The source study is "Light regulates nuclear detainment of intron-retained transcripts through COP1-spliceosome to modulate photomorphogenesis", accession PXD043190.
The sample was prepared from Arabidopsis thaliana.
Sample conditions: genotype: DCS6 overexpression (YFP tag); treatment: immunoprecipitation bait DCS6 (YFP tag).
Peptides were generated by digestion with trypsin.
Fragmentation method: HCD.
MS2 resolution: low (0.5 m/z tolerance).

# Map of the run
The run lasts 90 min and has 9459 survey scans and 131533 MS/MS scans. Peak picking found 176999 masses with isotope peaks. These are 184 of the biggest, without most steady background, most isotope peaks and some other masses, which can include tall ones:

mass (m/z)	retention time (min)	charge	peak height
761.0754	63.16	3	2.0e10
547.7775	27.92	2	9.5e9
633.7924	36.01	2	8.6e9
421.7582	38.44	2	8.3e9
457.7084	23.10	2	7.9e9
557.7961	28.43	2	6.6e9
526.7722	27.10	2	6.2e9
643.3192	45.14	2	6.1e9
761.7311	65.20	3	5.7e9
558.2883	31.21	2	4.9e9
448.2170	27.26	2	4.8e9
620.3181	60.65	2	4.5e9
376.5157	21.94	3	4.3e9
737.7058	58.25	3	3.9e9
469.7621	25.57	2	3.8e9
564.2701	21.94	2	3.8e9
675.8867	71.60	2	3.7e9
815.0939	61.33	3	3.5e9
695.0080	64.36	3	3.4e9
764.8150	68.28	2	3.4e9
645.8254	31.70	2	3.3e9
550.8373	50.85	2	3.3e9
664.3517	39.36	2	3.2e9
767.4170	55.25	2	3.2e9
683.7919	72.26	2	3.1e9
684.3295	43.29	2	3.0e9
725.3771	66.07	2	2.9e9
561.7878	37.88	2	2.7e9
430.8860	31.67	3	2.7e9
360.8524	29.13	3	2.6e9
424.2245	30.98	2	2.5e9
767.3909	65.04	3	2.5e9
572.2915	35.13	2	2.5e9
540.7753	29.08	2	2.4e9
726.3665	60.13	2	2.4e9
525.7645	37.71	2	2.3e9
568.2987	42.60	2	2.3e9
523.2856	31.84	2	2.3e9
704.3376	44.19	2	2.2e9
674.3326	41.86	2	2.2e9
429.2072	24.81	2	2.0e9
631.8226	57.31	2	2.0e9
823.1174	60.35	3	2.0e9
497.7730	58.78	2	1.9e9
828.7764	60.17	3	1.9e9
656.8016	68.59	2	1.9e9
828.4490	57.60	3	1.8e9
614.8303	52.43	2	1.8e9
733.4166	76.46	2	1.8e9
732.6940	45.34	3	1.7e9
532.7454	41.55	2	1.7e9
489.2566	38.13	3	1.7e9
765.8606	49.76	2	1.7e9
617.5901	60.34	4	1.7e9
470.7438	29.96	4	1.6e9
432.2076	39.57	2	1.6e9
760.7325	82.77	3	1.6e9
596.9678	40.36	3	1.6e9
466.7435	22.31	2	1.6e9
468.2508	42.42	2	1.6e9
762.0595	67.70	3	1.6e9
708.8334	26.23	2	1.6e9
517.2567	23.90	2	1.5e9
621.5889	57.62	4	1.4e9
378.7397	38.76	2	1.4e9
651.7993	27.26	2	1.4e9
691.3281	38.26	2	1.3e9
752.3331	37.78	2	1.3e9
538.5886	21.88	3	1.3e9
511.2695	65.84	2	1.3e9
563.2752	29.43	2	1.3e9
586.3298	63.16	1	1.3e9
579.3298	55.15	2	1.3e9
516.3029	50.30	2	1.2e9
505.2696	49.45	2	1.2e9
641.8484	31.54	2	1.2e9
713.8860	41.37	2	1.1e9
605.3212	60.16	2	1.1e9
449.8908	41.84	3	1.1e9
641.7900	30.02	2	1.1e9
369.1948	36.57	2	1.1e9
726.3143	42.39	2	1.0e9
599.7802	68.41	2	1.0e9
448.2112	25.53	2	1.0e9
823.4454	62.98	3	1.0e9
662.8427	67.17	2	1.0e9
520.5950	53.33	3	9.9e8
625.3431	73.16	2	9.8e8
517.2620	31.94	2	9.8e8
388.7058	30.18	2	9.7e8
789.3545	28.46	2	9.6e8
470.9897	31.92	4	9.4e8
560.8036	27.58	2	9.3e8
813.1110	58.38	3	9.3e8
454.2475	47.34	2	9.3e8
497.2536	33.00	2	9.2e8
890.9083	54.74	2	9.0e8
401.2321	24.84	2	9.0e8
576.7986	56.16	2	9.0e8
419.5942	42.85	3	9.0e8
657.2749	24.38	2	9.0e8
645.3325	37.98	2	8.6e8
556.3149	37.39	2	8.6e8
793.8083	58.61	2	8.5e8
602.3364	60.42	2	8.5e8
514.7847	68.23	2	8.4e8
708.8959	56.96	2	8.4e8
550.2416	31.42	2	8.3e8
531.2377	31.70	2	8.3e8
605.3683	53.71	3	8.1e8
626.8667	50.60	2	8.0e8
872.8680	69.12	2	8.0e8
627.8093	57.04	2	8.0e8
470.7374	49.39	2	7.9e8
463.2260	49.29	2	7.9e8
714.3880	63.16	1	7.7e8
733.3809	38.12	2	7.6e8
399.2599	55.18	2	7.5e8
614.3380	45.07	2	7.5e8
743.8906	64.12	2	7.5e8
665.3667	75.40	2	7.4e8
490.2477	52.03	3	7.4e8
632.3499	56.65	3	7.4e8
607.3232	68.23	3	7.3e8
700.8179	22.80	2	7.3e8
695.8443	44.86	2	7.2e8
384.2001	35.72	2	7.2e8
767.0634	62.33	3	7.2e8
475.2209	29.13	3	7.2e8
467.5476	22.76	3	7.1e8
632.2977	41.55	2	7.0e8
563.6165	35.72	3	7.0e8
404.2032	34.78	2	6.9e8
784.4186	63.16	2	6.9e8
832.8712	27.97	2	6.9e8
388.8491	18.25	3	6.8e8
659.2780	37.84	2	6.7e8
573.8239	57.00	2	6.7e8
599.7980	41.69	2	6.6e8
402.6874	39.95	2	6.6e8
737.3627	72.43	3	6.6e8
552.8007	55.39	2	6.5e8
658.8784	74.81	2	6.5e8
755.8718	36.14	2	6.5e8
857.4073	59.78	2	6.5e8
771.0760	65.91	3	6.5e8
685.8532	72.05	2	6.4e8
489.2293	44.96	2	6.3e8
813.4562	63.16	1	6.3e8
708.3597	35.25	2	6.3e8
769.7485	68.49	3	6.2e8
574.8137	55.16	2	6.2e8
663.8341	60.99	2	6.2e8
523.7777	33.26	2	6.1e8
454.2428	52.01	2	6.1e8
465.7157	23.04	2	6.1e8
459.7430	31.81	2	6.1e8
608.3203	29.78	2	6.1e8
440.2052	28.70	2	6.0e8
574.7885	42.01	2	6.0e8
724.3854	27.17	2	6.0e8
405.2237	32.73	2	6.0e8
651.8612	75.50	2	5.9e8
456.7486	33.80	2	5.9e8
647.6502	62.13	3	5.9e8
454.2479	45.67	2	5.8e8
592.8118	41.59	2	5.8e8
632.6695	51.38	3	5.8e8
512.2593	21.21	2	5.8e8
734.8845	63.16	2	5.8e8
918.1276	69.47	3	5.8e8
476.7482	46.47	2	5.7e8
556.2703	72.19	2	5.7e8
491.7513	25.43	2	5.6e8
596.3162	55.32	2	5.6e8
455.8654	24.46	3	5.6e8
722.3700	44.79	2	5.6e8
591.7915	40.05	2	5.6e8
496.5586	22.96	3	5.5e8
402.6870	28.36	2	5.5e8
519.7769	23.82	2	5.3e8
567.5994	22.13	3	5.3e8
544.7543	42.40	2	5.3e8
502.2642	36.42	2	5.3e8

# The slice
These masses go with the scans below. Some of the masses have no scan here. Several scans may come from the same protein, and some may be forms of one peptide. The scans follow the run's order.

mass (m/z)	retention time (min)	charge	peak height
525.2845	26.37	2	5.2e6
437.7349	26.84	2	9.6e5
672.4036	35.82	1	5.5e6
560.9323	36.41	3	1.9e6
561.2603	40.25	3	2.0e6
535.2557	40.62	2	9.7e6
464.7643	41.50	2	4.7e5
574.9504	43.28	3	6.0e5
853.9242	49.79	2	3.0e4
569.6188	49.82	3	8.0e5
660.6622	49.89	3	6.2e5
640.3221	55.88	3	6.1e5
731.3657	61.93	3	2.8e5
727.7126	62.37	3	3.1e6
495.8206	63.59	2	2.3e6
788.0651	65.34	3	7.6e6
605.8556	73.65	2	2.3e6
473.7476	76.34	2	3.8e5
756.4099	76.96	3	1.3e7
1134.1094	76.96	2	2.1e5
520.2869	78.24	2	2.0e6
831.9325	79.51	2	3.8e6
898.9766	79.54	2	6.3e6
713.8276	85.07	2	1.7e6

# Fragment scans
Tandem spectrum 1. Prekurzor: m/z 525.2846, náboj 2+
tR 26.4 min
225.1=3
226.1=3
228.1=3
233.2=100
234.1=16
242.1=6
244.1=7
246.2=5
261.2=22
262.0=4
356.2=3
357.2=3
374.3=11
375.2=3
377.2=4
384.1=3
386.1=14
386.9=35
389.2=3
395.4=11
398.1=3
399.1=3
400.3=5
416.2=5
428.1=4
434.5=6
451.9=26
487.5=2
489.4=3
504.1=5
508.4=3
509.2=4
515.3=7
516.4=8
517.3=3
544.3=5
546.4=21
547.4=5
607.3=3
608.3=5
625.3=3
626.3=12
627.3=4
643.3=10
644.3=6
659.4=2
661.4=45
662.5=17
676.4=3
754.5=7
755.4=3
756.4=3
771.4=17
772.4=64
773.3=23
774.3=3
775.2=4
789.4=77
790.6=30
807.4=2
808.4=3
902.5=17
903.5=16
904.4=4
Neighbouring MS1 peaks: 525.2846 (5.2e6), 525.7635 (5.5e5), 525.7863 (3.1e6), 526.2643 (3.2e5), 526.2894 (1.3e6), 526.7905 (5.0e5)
What each peak is:
246.2  y2
374.3  y3
489.4  y4
546.4  y5
661.4  y6
789.4  y7
395.4  y7(2+)
902.5  y8
451.9  y8(2+)
261.2  b2
389.2  b3
676.4  b6
903.5  b8
228.1  y2-18
356.2  y3-18
643.3  y6-18
771.4  y7-18
772.4  y7-17
544.3  b5-17
659.4  b6-17
233.2  a2
375.2  y3 isotope
547.4  y5 isotope
662.5  y6 isotope
773.3  y7-17 isotope
790.6  y7 isotope
904.4  b8 isotope
Putative peptide: FLQDGDKVK (almost certain, 99%)

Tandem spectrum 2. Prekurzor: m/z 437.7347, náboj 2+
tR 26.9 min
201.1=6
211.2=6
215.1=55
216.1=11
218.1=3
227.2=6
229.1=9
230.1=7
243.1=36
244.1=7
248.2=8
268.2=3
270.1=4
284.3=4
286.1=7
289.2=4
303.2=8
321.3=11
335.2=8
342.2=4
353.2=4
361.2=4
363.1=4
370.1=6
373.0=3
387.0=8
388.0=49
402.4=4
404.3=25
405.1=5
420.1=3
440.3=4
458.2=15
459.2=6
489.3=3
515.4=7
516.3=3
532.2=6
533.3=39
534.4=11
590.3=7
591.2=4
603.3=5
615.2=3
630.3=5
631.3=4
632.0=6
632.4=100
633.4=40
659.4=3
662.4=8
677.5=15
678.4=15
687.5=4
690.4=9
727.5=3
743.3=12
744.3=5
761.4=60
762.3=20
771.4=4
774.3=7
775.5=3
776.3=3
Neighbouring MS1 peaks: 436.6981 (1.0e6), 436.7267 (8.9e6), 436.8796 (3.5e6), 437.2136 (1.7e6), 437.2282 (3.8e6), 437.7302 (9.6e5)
What each peak is:
303.2  y3
404.3  y4
533.3  y5
632.4  y6
761.4  y7
243.1  b2
342.2  b3
229.1  y2-17
286.1  y3-17
743.3  y7-18
215.1  a2
534.4  y5 isotope
633.4  y6 isotope
744.3  y7-18 isotope
762.3  y7 isotope
Putative peptide: IEVETGAR (almost certain, 99%)

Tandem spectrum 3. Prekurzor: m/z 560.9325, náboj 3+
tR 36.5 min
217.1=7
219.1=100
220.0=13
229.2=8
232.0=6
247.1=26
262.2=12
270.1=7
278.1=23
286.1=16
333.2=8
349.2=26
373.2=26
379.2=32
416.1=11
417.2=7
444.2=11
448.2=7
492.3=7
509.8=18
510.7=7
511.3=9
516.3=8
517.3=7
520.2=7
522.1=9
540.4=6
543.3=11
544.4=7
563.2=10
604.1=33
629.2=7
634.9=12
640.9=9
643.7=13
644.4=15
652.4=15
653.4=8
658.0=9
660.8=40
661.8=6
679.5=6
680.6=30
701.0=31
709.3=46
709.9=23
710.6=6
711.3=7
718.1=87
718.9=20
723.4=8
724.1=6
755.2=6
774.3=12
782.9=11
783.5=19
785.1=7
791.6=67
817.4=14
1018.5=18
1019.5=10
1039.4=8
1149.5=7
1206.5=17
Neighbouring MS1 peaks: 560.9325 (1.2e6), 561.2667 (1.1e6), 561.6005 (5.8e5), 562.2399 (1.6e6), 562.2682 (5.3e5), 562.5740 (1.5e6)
What each peak is:
278.1  y2
379.2  y3
492.3  y4
680.6  y6
817.4  y7
1018.5  y9
509.8  y9(2+)
1149.5  y10
1206.5  y11
604.1  y11(2+)
660.8  y12(2+)
718.1  y13(2+)
791.6  y14(2+)
247.1  b2
229.2  b2-18
219.1  a2
333.2  a3
1019.5  y9 isotope
Putative peptide: VFNNGMSNHSTITMK (almost certain, 99%)

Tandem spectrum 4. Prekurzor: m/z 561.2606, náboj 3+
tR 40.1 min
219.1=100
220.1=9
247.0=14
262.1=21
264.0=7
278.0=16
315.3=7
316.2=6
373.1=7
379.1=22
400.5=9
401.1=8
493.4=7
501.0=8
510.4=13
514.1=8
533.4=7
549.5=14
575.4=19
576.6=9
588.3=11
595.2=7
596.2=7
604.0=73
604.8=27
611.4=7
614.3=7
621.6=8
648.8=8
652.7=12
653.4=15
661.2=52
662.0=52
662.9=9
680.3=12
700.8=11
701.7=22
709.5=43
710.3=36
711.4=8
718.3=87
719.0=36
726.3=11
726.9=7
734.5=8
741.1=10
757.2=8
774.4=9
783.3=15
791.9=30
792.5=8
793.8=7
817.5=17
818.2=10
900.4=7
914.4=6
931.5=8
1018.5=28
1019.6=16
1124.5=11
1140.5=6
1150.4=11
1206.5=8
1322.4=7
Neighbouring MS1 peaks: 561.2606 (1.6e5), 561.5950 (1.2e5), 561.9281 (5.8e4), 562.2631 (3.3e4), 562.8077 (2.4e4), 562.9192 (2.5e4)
Compared with scan 3, this peptide measures about 0.98 Da heavier. Shared peaks include scan 3's y6, y7, y9, y11, y11(2+), y12(2+), y13(2+) and y14(2+).
What each peak is:
278.0  y2
379.1  y3
680.3  y6
817.5  y7
931.5  y8
1018.5  y9
575.4  y10(2+)
1206.5  y11
604.0  y11(2+)
661.2  y12(2+)
718.3  y13(2+)
791.9  y14(2+)
247.0  b2
914.4  y8-17
219.1  a2
1019.6  y9 isotope
Putative peptide: VFNN(deam)GMSNHSTITMK (highly likely, 85%) or VFN(deam)NGMSNHSTITMK (less likely, 5%)
The site of the modification is ambiguous.

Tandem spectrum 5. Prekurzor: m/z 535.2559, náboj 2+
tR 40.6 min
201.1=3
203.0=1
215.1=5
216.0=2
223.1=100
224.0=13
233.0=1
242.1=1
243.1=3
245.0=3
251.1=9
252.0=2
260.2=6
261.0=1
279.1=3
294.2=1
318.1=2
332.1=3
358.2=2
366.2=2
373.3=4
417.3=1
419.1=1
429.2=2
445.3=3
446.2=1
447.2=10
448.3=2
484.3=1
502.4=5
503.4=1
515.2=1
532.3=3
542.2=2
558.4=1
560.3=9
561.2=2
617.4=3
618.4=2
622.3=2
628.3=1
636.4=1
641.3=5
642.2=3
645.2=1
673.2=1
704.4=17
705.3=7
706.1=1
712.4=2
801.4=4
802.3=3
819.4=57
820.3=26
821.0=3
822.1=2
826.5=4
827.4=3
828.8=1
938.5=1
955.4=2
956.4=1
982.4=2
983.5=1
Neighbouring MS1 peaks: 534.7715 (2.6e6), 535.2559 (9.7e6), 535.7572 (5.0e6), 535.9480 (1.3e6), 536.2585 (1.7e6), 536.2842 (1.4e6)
What each peak is:
260.2  y2
373.3  y3
502.4  y4
617.4  y5
704.4  y6
819.4  y7
982.4  y8
251.1  b2
366.2  b3
801.4  y7-18
223.1  a2
503.4  y4 isotope
705.3  y6 isotope
820.3  y7 isotope
983.5  y8 isotope
Putative peptide: SYDSDELLK (almost certain, 99%)

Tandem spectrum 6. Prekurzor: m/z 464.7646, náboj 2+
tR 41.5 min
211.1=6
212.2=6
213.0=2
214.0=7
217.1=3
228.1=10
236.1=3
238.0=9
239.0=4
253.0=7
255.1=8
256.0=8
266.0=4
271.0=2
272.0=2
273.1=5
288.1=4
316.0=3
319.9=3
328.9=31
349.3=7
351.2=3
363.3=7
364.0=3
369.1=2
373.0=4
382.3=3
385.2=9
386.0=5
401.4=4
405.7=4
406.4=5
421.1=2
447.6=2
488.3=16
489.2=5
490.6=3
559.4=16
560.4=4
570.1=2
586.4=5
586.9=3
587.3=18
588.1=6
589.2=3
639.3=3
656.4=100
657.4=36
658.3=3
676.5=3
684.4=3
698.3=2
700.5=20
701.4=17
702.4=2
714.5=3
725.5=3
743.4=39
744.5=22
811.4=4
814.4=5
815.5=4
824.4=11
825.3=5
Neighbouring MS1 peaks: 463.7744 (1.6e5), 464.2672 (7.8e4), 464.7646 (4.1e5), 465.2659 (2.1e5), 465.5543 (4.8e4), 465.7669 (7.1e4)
What each peak is:
288.1  y2
401.4  y3
488.3  y4
559.4  y5
656.4  y6
328.9  y6(2+)
743.4  y7
814.4  y8
273.1  b3
255.1  b3-18
489.2  y4 isotope
560.4  y5 isotope
657.4  y6 isotope
744.5  y7 isotope
Putative peptide: NASPASLLR (almost certain, 99%)

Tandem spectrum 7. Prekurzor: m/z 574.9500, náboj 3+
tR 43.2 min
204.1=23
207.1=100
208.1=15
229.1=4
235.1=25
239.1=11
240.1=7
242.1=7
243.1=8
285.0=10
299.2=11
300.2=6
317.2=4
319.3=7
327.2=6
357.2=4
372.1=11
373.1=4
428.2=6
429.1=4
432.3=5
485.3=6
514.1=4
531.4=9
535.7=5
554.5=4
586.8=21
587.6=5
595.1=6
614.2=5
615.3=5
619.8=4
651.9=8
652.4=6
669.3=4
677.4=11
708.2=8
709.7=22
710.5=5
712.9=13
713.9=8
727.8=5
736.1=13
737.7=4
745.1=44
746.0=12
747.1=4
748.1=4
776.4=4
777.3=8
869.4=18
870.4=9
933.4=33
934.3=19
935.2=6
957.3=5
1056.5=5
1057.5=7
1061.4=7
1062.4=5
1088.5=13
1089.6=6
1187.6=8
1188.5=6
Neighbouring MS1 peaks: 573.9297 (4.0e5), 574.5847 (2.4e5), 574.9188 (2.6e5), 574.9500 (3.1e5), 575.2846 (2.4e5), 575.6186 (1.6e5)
What each peak is:
204.1  y2
319.3  y3
432.3  y4
708.2  y6
933.4  y8
1061.4  y9
531.4  y9(2+)
651.9  y11(2+)
709.7  y12(2+)
745.1  y13(2+)
235.1  b2
736.1  y13-18(2+)
869.4  b8-18
207.1  a2
586.8  y10-17(2+) or y10-18(2+)
870.4  b8-18 isotope
934.3  y8 isotope
1062.4  y9 isotope
Putative peptide: SFADLQKPQM(ox)ELDGK (almost certain, 99%)

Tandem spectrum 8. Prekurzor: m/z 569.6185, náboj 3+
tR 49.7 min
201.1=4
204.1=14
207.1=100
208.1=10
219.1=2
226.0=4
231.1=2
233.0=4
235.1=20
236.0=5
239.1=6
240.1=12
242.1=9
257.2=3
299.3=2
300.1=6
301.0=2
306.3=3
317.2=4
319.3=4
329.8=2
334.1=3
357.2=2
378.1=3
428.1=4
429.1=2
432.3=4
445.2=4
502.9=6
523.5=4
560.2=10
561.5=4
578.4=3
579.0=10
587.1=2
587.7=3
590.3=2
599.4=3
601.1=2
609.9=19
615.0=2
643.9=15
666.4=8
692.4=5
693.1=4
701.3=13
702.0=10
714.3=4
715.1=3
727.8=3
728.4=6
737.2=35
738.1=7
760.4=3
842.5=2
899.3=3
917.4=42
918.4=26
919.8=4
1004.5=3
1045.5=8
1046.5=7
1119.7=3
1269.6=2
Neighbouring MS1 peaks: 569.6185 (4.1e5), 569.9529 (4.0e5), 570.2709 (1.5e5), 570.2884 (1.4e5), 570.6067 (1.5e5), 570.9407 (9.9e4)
Relative to scan 7, this peptide measures about 15.99 Da lighter. The peaks in common include scan 7's b2, y2, y3 and y4. Moved by the same mass, divided by the ion's charge: that scan's y6 to 692.4, y8 to 917.4, y9 to 1045.5, y11(2+) to 643.9, y12(2+) to 701.3.
What each peak is:
204.1  y2
319.3  y3
432.3  y4
692.4  y6
917.4  y8
1045.5  y9
643.9  y11(2+)
701.3  y12(2+)
737.2  y13(2+)
235.1  b2
207.1  a2
918.4  y8 isotope
1046.5  y9 isotope
Putative peptide: SFADLQKPQMELDGK (almost certain, 99%)

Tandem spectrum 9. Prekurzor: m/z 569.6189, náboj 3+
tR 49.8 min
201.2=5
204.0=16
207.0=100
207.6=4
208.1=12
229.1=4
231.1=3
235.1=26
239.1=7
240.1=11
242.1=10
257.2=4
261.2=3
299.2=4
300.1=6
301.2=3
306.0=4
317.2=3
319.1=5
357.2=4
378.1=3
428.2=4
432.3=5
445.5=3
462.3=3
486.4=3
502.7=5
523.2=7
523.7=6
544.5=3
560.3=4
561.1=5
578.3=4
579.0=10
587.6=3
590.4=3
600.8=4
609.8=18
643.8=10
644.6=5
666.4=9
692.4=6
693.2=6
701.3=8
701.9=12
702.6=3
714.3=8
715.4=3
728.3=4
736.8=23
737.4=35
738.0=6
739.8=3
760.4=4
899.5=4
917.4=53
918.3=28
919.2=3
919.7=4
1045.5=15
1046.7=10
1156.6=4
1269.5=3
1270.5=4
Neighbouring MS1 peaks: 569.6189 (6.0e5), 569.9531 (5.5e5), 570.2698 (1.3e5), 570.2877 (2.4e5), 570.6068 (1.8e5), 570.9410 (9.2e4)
Same precursor as scan 8 and at about the same time. Recurring here: that scan's y2, y3, y4, y8, y9, y11(2+), y12(2+) and y13(2+).
What each peak is:
204.0  y2
319.1  y3
432.3  y4
917.4  y8
1045.5  y9
523.2  y9(2+)
643.8  y11(2+)
701.3  y12(2+)
737.4  y13(2+)
235.1  b2
306.0  b3
207.0  a2
918.3  y8 isotope
1046.7  y9 isotope
Putative peptide: SFADLQKPQMELDGK (almost certain, 99%)

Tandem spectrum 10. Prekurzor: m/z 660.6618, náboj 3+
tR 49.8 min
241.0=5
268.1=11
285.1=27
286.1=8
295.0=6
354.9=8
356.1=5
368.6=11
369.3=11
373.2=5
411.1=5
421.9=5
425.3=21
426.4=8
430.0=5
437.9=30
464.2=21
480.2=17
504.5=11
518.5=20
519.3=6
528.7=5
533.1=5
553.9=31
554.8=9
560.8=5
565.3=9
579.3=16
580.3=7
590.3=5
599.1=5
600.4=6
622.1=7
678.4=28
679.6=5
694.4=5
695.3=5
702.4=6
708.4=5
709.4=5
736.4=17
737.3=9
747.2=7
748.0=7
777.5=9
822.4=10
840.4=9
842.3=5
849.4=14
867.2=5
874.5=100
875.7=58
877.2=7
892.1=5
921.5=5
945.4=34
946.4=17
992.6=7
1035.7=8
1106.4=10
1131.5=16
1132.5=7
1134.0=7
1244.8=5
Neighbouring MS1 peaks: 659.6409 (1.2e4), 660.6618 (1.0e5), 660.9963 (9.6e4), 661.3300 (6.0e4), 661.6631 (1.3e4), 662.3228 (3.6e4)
What each peak is:
464.2  y4
579.3  y5
678.4  y6
777.5  y7
874.5  y8
437.9  y8(2+)
945.4  y9
1131.5  y10
1244.8  y11
285.1  b2
736.4  b6
368.6  b6(2+)
849.4  b7
425.3  b7(2+)
518.5  b8(2+)
1106.4  b9
553.9  b9(2+)
268.1  b2-17
580.3  y5 isotope
737.3  b6 isotope
875.7  y8 isotope
946.4  y9 isotope
1132.5  y10 isotope
Putative peptide: FHQDAHLWAPVVDTTSR (almost certain, 99%)

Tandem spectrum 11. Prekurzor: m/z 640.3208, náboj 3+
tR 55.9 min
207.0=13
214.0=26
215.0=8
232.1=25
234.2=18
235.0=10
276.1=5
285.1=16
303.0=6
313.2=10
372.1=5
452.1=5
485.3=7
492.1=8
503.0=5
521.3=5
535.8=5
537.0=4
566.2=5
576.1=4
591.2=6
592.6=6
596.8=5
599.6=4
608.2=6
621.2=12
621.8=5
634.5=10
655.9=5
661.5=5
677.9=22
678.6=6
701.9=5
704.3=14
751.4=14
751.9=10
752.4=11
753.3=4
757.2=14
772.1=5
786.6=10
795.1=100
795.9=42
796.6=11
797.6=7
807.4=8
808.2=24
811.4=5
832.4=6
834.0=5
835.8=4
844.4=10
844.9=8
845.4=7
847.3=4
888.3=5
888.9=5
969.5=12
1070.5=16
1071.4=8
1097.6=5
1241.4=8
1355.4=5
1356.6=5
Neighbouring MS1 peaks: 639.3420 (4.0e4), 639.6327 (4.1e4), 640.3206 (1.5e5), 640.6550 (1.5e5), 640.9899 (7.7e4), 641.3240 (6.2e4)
What each peak is:
234.2  y2
492.1  y4
591.2  y5
704.3  y6
832.4  y7
969.5  y8
485.3  y8(2+)
1070.5  y9
621.2  y11(2+)
677.9  y12(2+)
751.4  y13(2+)
795.1  y14(2+)
844.4  y15(2+)
232.1  b3
608.2  b12(2+)
214.0  b3-18
313.2  b4-18
655.9  b13-18(2+)
634.5  precursor-18(3+)
1071.4  y9 isotope
Putative peptide: SGSVSFNGLTHQLVEESK (almost certain, 99%)

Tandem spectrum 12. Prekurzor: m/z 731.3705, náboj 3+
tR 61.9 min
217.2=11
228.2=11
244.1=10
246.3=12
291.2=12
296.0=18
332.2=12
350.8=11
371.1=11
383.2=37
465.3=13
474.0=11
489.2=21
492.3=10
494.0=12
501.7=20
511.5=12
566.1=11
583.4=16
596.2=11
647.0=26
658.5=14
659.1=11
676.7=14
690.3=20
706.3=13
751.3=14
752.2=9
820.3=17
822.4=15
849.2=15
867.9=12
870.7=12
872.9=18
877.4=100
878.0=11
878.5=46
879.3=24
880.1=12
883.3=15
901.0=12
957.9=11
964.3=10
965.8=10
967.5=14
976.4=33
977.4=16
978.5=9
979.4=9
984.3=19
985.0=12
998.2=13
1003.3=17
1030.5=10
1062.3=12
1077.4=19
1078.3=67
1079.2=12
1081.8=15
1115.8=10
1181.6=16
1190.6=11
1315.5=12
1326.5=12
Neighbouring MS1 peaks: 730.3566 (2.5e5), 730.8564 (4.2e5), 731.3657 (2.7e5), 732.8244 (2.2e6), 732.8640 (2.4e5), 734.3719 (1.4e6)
What each peak is:
820.3  y7
877.4  y8
976.4  y9
1077.4  y10
1190.6  y11
596.2  y11(2+)
492.3  b4
501.7  b9(2+)
1315.5  b12
658.5  b12(2+)
751.3  b14(2+)
984.3  b9-18
872.9  b16-18(2+)
977.4  y9 isotope
Putative peptide: SEKFPGIDQITVGENFSPAR (highly likely, 90%)

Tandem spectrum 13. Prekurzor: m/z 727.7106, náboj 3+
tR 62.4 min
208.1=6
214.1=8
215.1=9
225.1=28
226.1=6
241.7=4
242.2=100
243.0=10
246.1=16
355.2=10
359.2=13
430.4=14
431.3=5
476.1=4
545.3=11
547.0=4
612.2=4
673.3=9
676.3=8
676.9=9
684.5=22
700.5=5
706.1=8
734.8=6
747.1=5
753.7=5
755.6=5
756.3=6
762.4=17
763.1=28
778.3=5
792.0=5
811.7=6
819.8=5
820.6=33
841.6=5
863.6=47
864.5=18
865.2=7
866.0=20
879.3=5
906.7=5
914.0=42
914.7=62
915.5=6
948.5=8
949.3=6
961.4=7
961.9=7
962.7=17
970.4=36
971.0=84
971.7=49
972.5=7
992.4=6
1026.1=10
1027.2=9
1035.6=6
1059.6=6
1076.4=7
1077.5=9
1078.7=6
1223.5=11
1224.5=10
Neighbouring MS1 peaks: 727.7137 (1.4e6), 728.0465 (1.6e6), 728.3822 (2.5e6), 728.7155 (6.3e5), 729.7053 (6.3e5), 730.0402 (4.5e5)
What each peak is:
246.1  y2
359.2  y3
430.4  y4
545.3  y5
673.3  y6
820.6  y7
948.5  y8
1076.4  y9
1223.5  y10
676.9  y11(2+)
762.4  y13(2+)
819.8  y14(2+)
863.6  y15(2+)
914.0  y16(2+)
971.0  y17(2+)
242.2  b2
355.2  b3
225.1  b2-17
214.1  a2
431.3  y4 isotope
1224.5  y10 isotope
Putative peptide: LQLTSDGDKFQQFQDALVK (almost certain, 99%)

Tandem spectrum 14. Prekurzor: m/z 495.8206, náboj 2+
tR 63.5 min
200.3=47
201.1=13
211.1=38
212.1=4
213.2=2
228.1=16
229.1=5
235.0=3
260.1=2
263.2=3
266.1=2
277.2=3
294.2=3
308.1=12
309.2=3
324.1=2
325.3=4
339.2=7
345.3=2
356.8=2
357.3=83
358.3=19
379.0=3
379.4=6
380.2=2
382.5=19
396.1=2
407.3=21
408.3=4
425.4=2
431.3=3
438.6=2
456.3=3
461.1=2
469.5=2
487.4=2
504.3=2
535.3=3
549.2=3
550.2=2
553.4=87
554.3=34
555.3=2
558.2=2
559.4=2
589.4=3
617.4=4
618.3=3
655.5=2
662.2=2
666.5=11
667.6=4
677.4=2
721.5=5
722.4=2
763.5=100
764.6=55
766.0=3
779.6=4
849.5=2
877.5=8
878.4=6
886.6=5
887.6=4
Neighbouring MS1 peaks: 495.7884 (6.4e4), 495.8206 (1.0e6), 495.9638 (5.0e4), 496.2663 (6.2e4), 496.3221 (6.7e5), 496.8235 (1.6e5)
What each peak is:
260.1  y2
357.3  y3
456.3  y4
553.4  y5
277.2  y5(2+)
666.5  y6
763.5  y7
382.5  y7(2+)
228.1  b2
325.3  b3
535.3  b5
339.2  y3-18
211.1  b2-17
308.1  b3-17
617.4  b6-17
200.3  a2
358.3  y3 isotope
554.3  y5 isotope
667.6  y6 isotope
764.6  y7 isotope
Putative peptide: NLPLPVPLK (almost certain, 99%)

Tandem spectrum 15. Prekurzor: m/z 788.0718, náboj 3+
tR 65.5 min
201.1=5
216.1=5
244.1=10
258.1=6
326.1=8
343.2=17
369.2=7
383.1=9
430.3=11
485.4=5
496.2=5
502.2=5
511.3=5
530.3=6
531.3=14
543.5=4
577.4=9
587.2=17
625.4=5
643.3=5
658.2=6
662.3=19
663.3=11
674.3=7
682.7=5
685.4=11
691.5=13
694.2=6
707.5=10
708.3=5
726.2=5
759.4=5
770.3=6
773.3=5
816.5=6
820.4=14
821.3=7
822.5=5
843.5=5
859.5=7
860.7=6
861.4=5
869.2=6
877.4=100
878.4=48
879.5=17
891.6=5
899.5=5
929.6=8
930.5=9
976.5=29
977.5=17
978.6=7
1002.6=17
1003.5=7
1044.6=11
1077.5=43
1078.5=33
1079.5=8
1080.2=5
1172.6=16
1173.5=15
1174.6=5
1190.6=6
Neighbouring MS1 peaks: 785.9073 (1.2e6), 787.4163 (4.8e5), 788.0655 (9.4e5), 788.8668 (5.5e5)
Relative to scan 12, the neutral mass is about 170.10 Da heavier. The peaks in common include scan 12's y7, y8, y9, y10 and y11. Shifted by that mass: scan 12's b4 to 662.3 (b6 here).
What each peak is:
343.2  y3
430.3  y4
577.4  y5
691.5  y6
820.4  y7
877.4  y8
976.5  y9
1077.5  y10
1190.6  y11
662.3  b6
759.4  b7
816.5  b8
929.6  b9
1044.6  b10
1172.6  b11
643.3  b12(2+)
859.5  y8-18
369.2  b4-18
663.3  b6 isotope
821.3  y7 isotope
878.4  y8 isotope
977.5  y9 isotope
1078.5  y10 isotope
Putative peptide: GLSEKFPGIDQITVGENFSPAR (almost certain, 99%)

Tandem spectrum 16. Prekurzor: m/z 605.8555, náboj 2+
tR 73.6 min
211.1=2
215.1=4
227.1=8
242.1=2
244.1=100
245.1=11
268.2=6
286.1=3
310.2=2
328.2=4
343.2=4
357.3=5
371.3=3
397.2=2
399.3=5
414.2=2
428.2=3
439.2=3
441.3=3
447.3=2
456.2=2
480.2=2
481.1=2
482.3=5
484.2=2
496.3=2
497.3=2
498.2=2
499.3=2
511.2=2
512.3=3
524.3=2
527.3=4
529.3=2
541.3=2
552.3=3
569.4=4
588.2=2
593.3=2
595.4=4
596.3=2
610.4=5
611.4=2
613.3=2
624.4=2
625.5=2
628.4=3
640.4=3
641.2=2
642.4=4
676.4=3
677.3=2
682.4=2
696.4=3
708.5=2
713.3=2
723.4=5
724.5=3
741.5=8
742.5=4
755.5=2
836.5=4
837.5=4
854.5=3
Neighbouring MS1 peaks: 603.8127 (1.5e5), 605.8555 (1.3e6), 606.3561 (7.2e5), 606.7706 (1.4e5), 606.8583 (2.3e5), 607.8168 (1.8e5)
What each peak is:
244.1  y2
357.3  y3
569.4  y5
215.1  b2
286.1  b3
399.3  b4
527.3  b5
642.4  b6
741.5  b7
854.5  b8
227.1  y2-17
268.2  b3-18
624.4  b6-18
723.4  b7-18
836.5  b8-18
837.5  b8-17
371.3  a4
499.3  a5
742.5  b7 isotope
Putative peptide: LTAIQDVLLPQ (almost certain, 99%)

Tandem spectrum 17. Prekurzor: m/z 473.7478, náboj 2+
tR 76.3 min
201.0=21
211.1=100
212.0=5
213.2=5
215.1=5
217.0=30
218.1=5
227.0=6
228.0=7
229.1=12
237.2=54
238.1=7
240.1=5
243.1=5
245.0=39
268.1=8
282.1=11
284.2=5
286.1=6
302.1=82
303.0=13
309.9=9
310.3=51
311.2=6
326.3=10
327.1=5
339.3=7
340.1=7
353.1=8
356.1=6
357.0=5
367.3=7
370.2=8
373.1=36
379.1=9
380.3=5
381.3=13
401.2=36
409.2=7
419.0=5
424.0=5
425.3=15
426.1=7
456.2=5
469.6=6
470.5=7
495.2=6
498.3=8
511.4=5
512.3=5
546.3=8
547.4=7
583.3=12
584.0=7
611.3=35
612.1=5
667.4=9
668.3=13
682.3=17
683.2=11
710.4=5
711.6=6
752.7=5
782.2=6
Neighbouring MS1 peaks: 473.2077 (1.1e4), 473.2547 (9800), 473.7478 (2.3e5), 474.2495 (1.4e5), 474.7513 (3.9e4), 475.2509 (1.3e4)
What each peak is:
237.2  y2
546.3  y5
245.0  b2
302.1  b3
401.2  b4
498.3  b5
611.3  b6
710.4  b7
284.2  b3-18
217.0  a2
583.3  a6
682.3  a7
612.1  b6 isotope
Putative peptide: DEGVPLVAF (highly likely, 95%)

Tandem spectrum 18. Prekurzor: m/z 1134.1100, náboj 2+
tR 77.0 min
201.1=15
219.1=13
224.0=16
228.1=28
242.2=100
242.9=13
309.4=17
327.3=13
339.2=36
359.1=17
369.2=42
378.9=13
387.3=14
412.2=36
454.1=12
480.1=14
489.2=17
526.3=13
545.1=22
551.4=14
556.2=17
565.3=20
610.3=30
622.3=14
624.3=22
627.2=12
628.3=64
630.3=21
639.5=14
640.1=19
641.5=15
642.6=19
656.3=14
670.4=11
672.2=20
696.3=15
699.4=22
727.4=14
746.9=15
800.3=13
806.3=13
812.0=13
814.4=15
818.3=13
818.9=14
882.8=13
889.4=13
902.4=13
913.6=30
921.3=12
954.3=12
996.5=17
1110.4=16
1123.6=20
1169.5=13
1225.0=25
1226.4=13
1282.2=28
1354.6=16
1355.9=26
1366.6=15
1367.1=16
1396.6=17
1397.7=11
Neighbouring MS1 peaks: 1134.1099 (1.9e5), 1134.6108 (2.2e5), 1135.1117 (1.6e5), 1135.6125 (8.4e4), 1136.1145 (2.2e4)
What each peak is:
359.1  y3
1354.6  y13
242.2  b3
412.2  b5
628.3  b7
913.6  b10
1123.6  b12
610.3  b7-18
327.3  a4
Putative peptide: AAVIGDTIGDPLKDTSGPSLNIL (highly likely, 85%) or another sequence or form (less likely, 15%)

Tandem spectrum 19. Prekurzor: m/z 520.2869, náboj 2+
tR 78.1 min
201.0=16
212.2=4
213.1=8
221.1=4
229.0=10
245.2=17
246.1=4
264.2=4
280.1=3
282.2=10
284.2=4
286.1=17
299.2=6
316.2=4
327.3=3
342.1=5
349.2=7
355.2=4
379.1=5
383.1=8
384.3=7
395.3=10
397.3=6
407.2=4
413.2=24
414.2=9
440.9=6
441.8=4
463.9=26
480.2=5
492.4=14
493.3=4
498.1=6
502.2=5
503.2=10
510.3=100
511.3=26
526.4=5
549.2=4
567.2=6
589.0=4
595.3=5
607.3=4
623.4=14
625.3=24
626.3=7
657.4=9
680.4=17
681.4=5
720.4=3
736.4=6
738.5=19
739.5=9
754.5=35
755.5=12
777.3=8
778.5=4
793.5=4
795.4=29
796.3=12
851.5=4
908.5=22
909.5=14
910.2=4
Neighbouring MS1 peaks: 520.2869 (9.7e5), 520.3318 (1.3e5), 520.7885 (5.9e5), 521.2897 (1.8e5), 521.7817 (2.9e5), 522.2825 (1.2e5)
What each peak is:
245.2  y2
657.4  y6
754.5  y7
286.1  b3
383.1  b4
480.2  b5
680.4  b7
795.4  b8
908.5  b9
736.4  y7-18
851.5  y8-18
549.2  b6-18
777.3  b8-18
355.2  a4
681.4  b7 isotope
755.5  y7 isotope
778.5  b8-18 isotope
796.3  b8 isotope
909.5  b9 isotope
Putative peptide: GIDPPSLDLL (almost certain, 99%)

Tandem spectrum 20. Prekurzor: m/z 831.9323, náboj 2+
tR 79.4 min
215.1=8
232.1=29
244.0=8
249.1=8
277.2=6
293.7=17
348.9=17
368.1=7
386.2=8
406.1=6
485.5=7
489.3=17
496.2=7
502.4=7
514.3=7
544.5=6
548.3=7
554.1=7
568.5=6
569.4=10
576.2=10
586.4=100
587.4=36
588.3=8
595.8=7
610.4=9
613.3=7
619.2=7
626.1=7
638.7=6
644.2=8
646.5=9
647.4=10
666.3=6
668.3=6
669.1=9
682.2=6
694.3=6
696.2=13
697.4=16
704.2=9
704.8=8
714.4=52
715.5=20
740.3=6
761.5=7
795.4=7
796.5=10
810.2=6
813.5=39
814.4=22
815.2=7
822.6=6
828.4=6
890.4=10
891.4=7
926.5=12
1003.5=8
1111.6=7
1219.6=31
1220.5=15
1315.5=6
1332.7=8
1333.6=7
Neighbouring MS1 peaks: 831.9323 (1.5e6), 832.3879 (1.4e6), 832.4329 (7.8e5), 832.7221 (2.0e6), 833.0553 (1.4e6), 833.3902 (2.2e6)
What each peak is:
232.1  y2
277.2  b2
406.1  b3
576.2  b5
647.4  b6
890.4  b8
1003.5  b9
1219.6  b11
1332.7  b12
215.1  y2-17
1315.5  b12-17
249.1  a2
548.3  a5
891.4  b8 isotope
1220.5  b11 isotope
1333.6  b12 isotope
Putative peptide: LYEGLADQLTDIVVN (highly likely, 90%)

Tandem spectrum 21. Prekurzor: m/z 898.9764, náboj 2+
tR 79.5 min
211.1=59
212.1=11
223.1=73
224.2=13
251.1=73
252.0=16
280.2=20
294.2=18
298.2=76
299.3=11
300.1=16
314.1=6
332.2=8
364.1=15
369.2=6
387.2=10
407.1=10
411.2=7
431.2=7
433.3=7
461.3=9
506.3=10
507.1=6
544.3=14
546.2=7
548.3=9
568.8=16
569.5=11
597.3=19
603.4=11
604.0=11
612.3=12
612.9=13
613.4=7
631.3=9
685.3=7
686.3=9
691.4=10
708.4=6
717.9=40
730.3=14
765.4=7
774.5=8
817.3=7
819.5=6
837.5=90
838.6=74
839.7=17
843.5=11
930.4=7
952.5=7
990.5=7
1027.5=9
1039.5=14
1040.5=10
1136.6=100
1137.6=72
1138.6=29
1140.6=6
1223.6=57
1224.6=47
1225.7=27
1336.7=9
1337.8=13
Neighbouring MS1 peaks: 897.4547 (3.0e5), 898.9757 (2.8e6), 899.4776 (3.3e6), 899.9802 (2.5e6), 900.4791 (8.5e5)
What each peak is:
294.2  y2
506.3  y4
837.5  y7
952.5  y8
1136.6  y10
568.8  y10(2+)
1223.6  y11
612.3  y11(2+)
1336.7  y12
717.9  y13(2+)
251.1  b2
364.1  b3
461.3  b4
819.5  y7-18
603.4  y11-18(2+)
708.4  y13-18(2+)
223.1  a2
433.3  a4
730.3  a7
1039.5  y9 or b10-18
1137.6  y10 isotope
1224.6  y11 isotope
Putative peptide: SYLPLSPSDPSFVLFK (almost certain, 99%)

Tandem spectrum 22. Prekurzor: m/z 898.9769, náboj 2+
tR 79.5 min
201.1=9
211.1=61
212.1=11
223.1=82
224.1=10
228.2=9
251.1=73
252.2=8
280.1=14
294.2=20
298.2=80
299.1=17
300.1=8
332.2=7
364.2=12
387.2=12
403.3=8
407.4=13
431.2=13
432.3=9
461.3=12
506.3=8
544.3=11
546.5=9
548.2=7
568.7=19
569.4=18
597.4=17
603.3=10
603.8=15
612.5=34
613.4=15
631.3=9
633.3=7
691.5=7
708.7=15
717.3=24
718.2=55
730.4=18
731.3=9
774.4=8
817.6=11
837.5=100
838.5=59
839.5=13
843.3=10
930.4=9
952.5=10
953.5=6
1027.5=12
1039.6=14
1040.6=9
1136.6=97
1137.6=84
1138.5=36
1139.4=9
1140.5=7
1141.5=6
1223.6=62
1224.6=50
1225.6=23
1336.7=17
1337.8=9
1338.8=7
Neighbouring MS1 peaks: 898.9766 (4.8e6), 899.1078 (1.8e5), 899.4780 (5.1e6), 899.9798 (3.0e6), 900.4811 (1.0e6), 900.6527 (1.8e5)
Same precursor as scan 21 and at about the same time. Shared peaks include that scan's y4, y7, y8, y10, y10(2+), y11, y11(2+) and y12.
What each peak is:
294.2  y2
407.4  y3
506.3  y4
837.5  y7
952.5  y8
1039.6  y9
1136.6  y10
568.7  y10(2+)
1223.6  y11
612.5  y11(2+)
1336.7  y12
717.3  y13(2+)
251.1  b2
364.2  b3
461.3  b4
223.1  a2
633.3  a6
730.4  a7
838.5  y7 isotope
953.5  y8 isotope
1040.6  y9 isotope
1137.6  y10 isotope
1224.6  y11 isotope
1337.8  y12 isotope
Putative peptide: SYLPLSPSDPSFVLFK (almost certain, 99%)

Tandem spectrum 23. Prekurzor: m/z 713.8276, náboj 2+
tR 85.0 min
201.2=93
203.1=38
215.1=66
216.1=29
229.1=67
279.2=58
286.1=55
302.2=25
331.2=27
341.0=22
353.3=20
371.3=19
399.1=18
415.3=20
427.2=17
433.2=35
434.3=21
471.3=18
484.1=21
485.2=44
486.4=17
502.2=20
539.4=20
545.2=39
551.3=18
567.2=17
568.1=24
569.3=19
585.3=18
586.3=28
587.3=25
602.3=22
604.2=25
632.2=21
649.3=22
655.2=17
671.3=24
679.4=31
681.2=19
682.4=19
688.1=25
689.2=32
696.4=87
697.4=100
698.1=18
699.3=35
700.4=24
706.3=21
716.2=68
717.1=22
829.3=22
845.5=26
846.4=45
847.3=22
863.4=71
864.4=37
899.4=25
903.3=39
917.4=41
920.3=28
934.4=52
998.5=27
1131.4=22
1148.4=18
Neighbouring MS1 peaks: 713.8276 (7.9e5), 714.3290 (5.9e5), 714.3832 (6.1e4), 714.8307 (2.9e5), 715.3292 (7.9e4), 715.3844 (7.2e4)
What each peak is:
279.2  y2
215.1  b2
302.2  b3
545.2  b5
602.3  b6
716.2  b7
863.4  b8
920.3  b9
1148.4  b11
585.3  b6-17
699.3  b7-17
903.3  b9-17
717.1  b7 isotope
864.4  b8 isotope
Putative peptide: DVSQDGNFGLDIF (almost certain, 99%)

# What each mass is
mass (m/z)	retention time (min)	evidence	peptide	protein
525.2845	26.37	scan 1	FLQDGDKVK	IF3-4 (or a close relative)
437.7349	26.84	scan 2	IEVETGAR	PNP2
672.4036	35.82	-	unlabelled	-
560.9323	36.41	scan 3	VFNNGMSNHSTITMK	OMT1
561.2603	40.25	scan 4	VFNN(deam)GMSNHSTITMK (site uncertain)	OMT1
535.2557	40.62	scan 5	SYDSDELLK	PPD6
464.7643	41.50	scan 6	NASPASLLR	CESA5
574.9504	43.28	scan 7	SFADLQKPQM(ox)ELDGK	P5CSB
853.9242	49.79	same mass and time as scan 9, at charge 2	SFADLQKPQMELDGK	P5CSB
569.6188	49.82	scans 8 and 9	SFADLQKPQMELDGK	P5CSB
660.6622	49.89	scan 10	FHQDAHLWAPVVDTTSR	P5CSB
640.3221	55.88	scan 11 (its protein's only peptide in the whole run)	SGSVSFNGLTHQLVEESK	T1N15.7 (Q9LP79) (rests on one peptide)
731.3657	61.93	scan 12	SEKFPGIDQITVGENFSPAR	UP3
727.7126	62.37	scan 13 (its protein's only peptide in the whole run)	LQLTSDGDKFQQFQDALVK	Alpha-taxilin-like protein (F4KAG0) (rests on one peptide)
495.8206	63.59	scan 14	NLPLPVPLK	Uncharacterized protein At2g36145 (Q67XT7)
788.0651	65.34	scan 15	GLSEKFPGIDQITVGENFSPAR	UP3
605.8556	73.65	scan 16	LTAIQDVLLPQ	aspartate-semialdehyde dehydrogenase (A0A7G2DQT5)
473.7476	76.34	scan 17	DEGVPLVAF	GAD1
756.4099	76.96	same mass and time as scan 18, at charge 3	AAVIGDTIGDPLKDTSGPSLNIL	AVP1
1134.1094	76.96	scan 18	AAVIGDTIGDPLKDTSGPSLNIL	AVP1
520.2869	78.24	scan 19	GIDPPSLDLL	CCT6A (or a close relative)
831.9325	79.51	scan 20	LYEGLADQLTDIVVN	CCT6A (or a close relative)
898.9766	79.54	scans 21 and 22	SYLPLSPSDPSFVLFK	PPD6
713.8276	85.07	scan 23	DVSQDGNFGLDIF	aspartate-semialdehyde dehydrogenase (A0A7G2DQT5)

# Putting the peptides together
- Scans 5, 21 and 22: 2 peptides of PsbP domain-containing protein 6, chloroplastic (PPD6, Q9LXX5). These scans cover residues 74-89 and 188-196 of its 262 residues.
- Scans 7, 8, 9 and 10: 2 peptides of Delta-1-pyrroline-5-carboxylate synthase B (P5CSB, P54888). These scans cover residues 79-93 and 280-296 of its 726 residues.
- Scans 12 and 15: 2 peptides of Stress-response A/B barrel domain-containing protein UP3 (UP3, Q9SIP1). These scans cover residues 184-205 of its 263 residues.
- Scans 16 and 23: 2 peptides of aspartate-semialdehyde dehydrogenase (AT9943_LOCUS1275, A0A7G2DQT5). These scans cover residues 231-241 and 605-617 of its 639 residues.
- Scans 19 and 20: 2 peptides of T-complex protein 1 subunit zeta 1 (CCT6A, Q9M888). These scans cover residues 163-177 and 299-308 of its 535 residues. Each could also come from a close relative.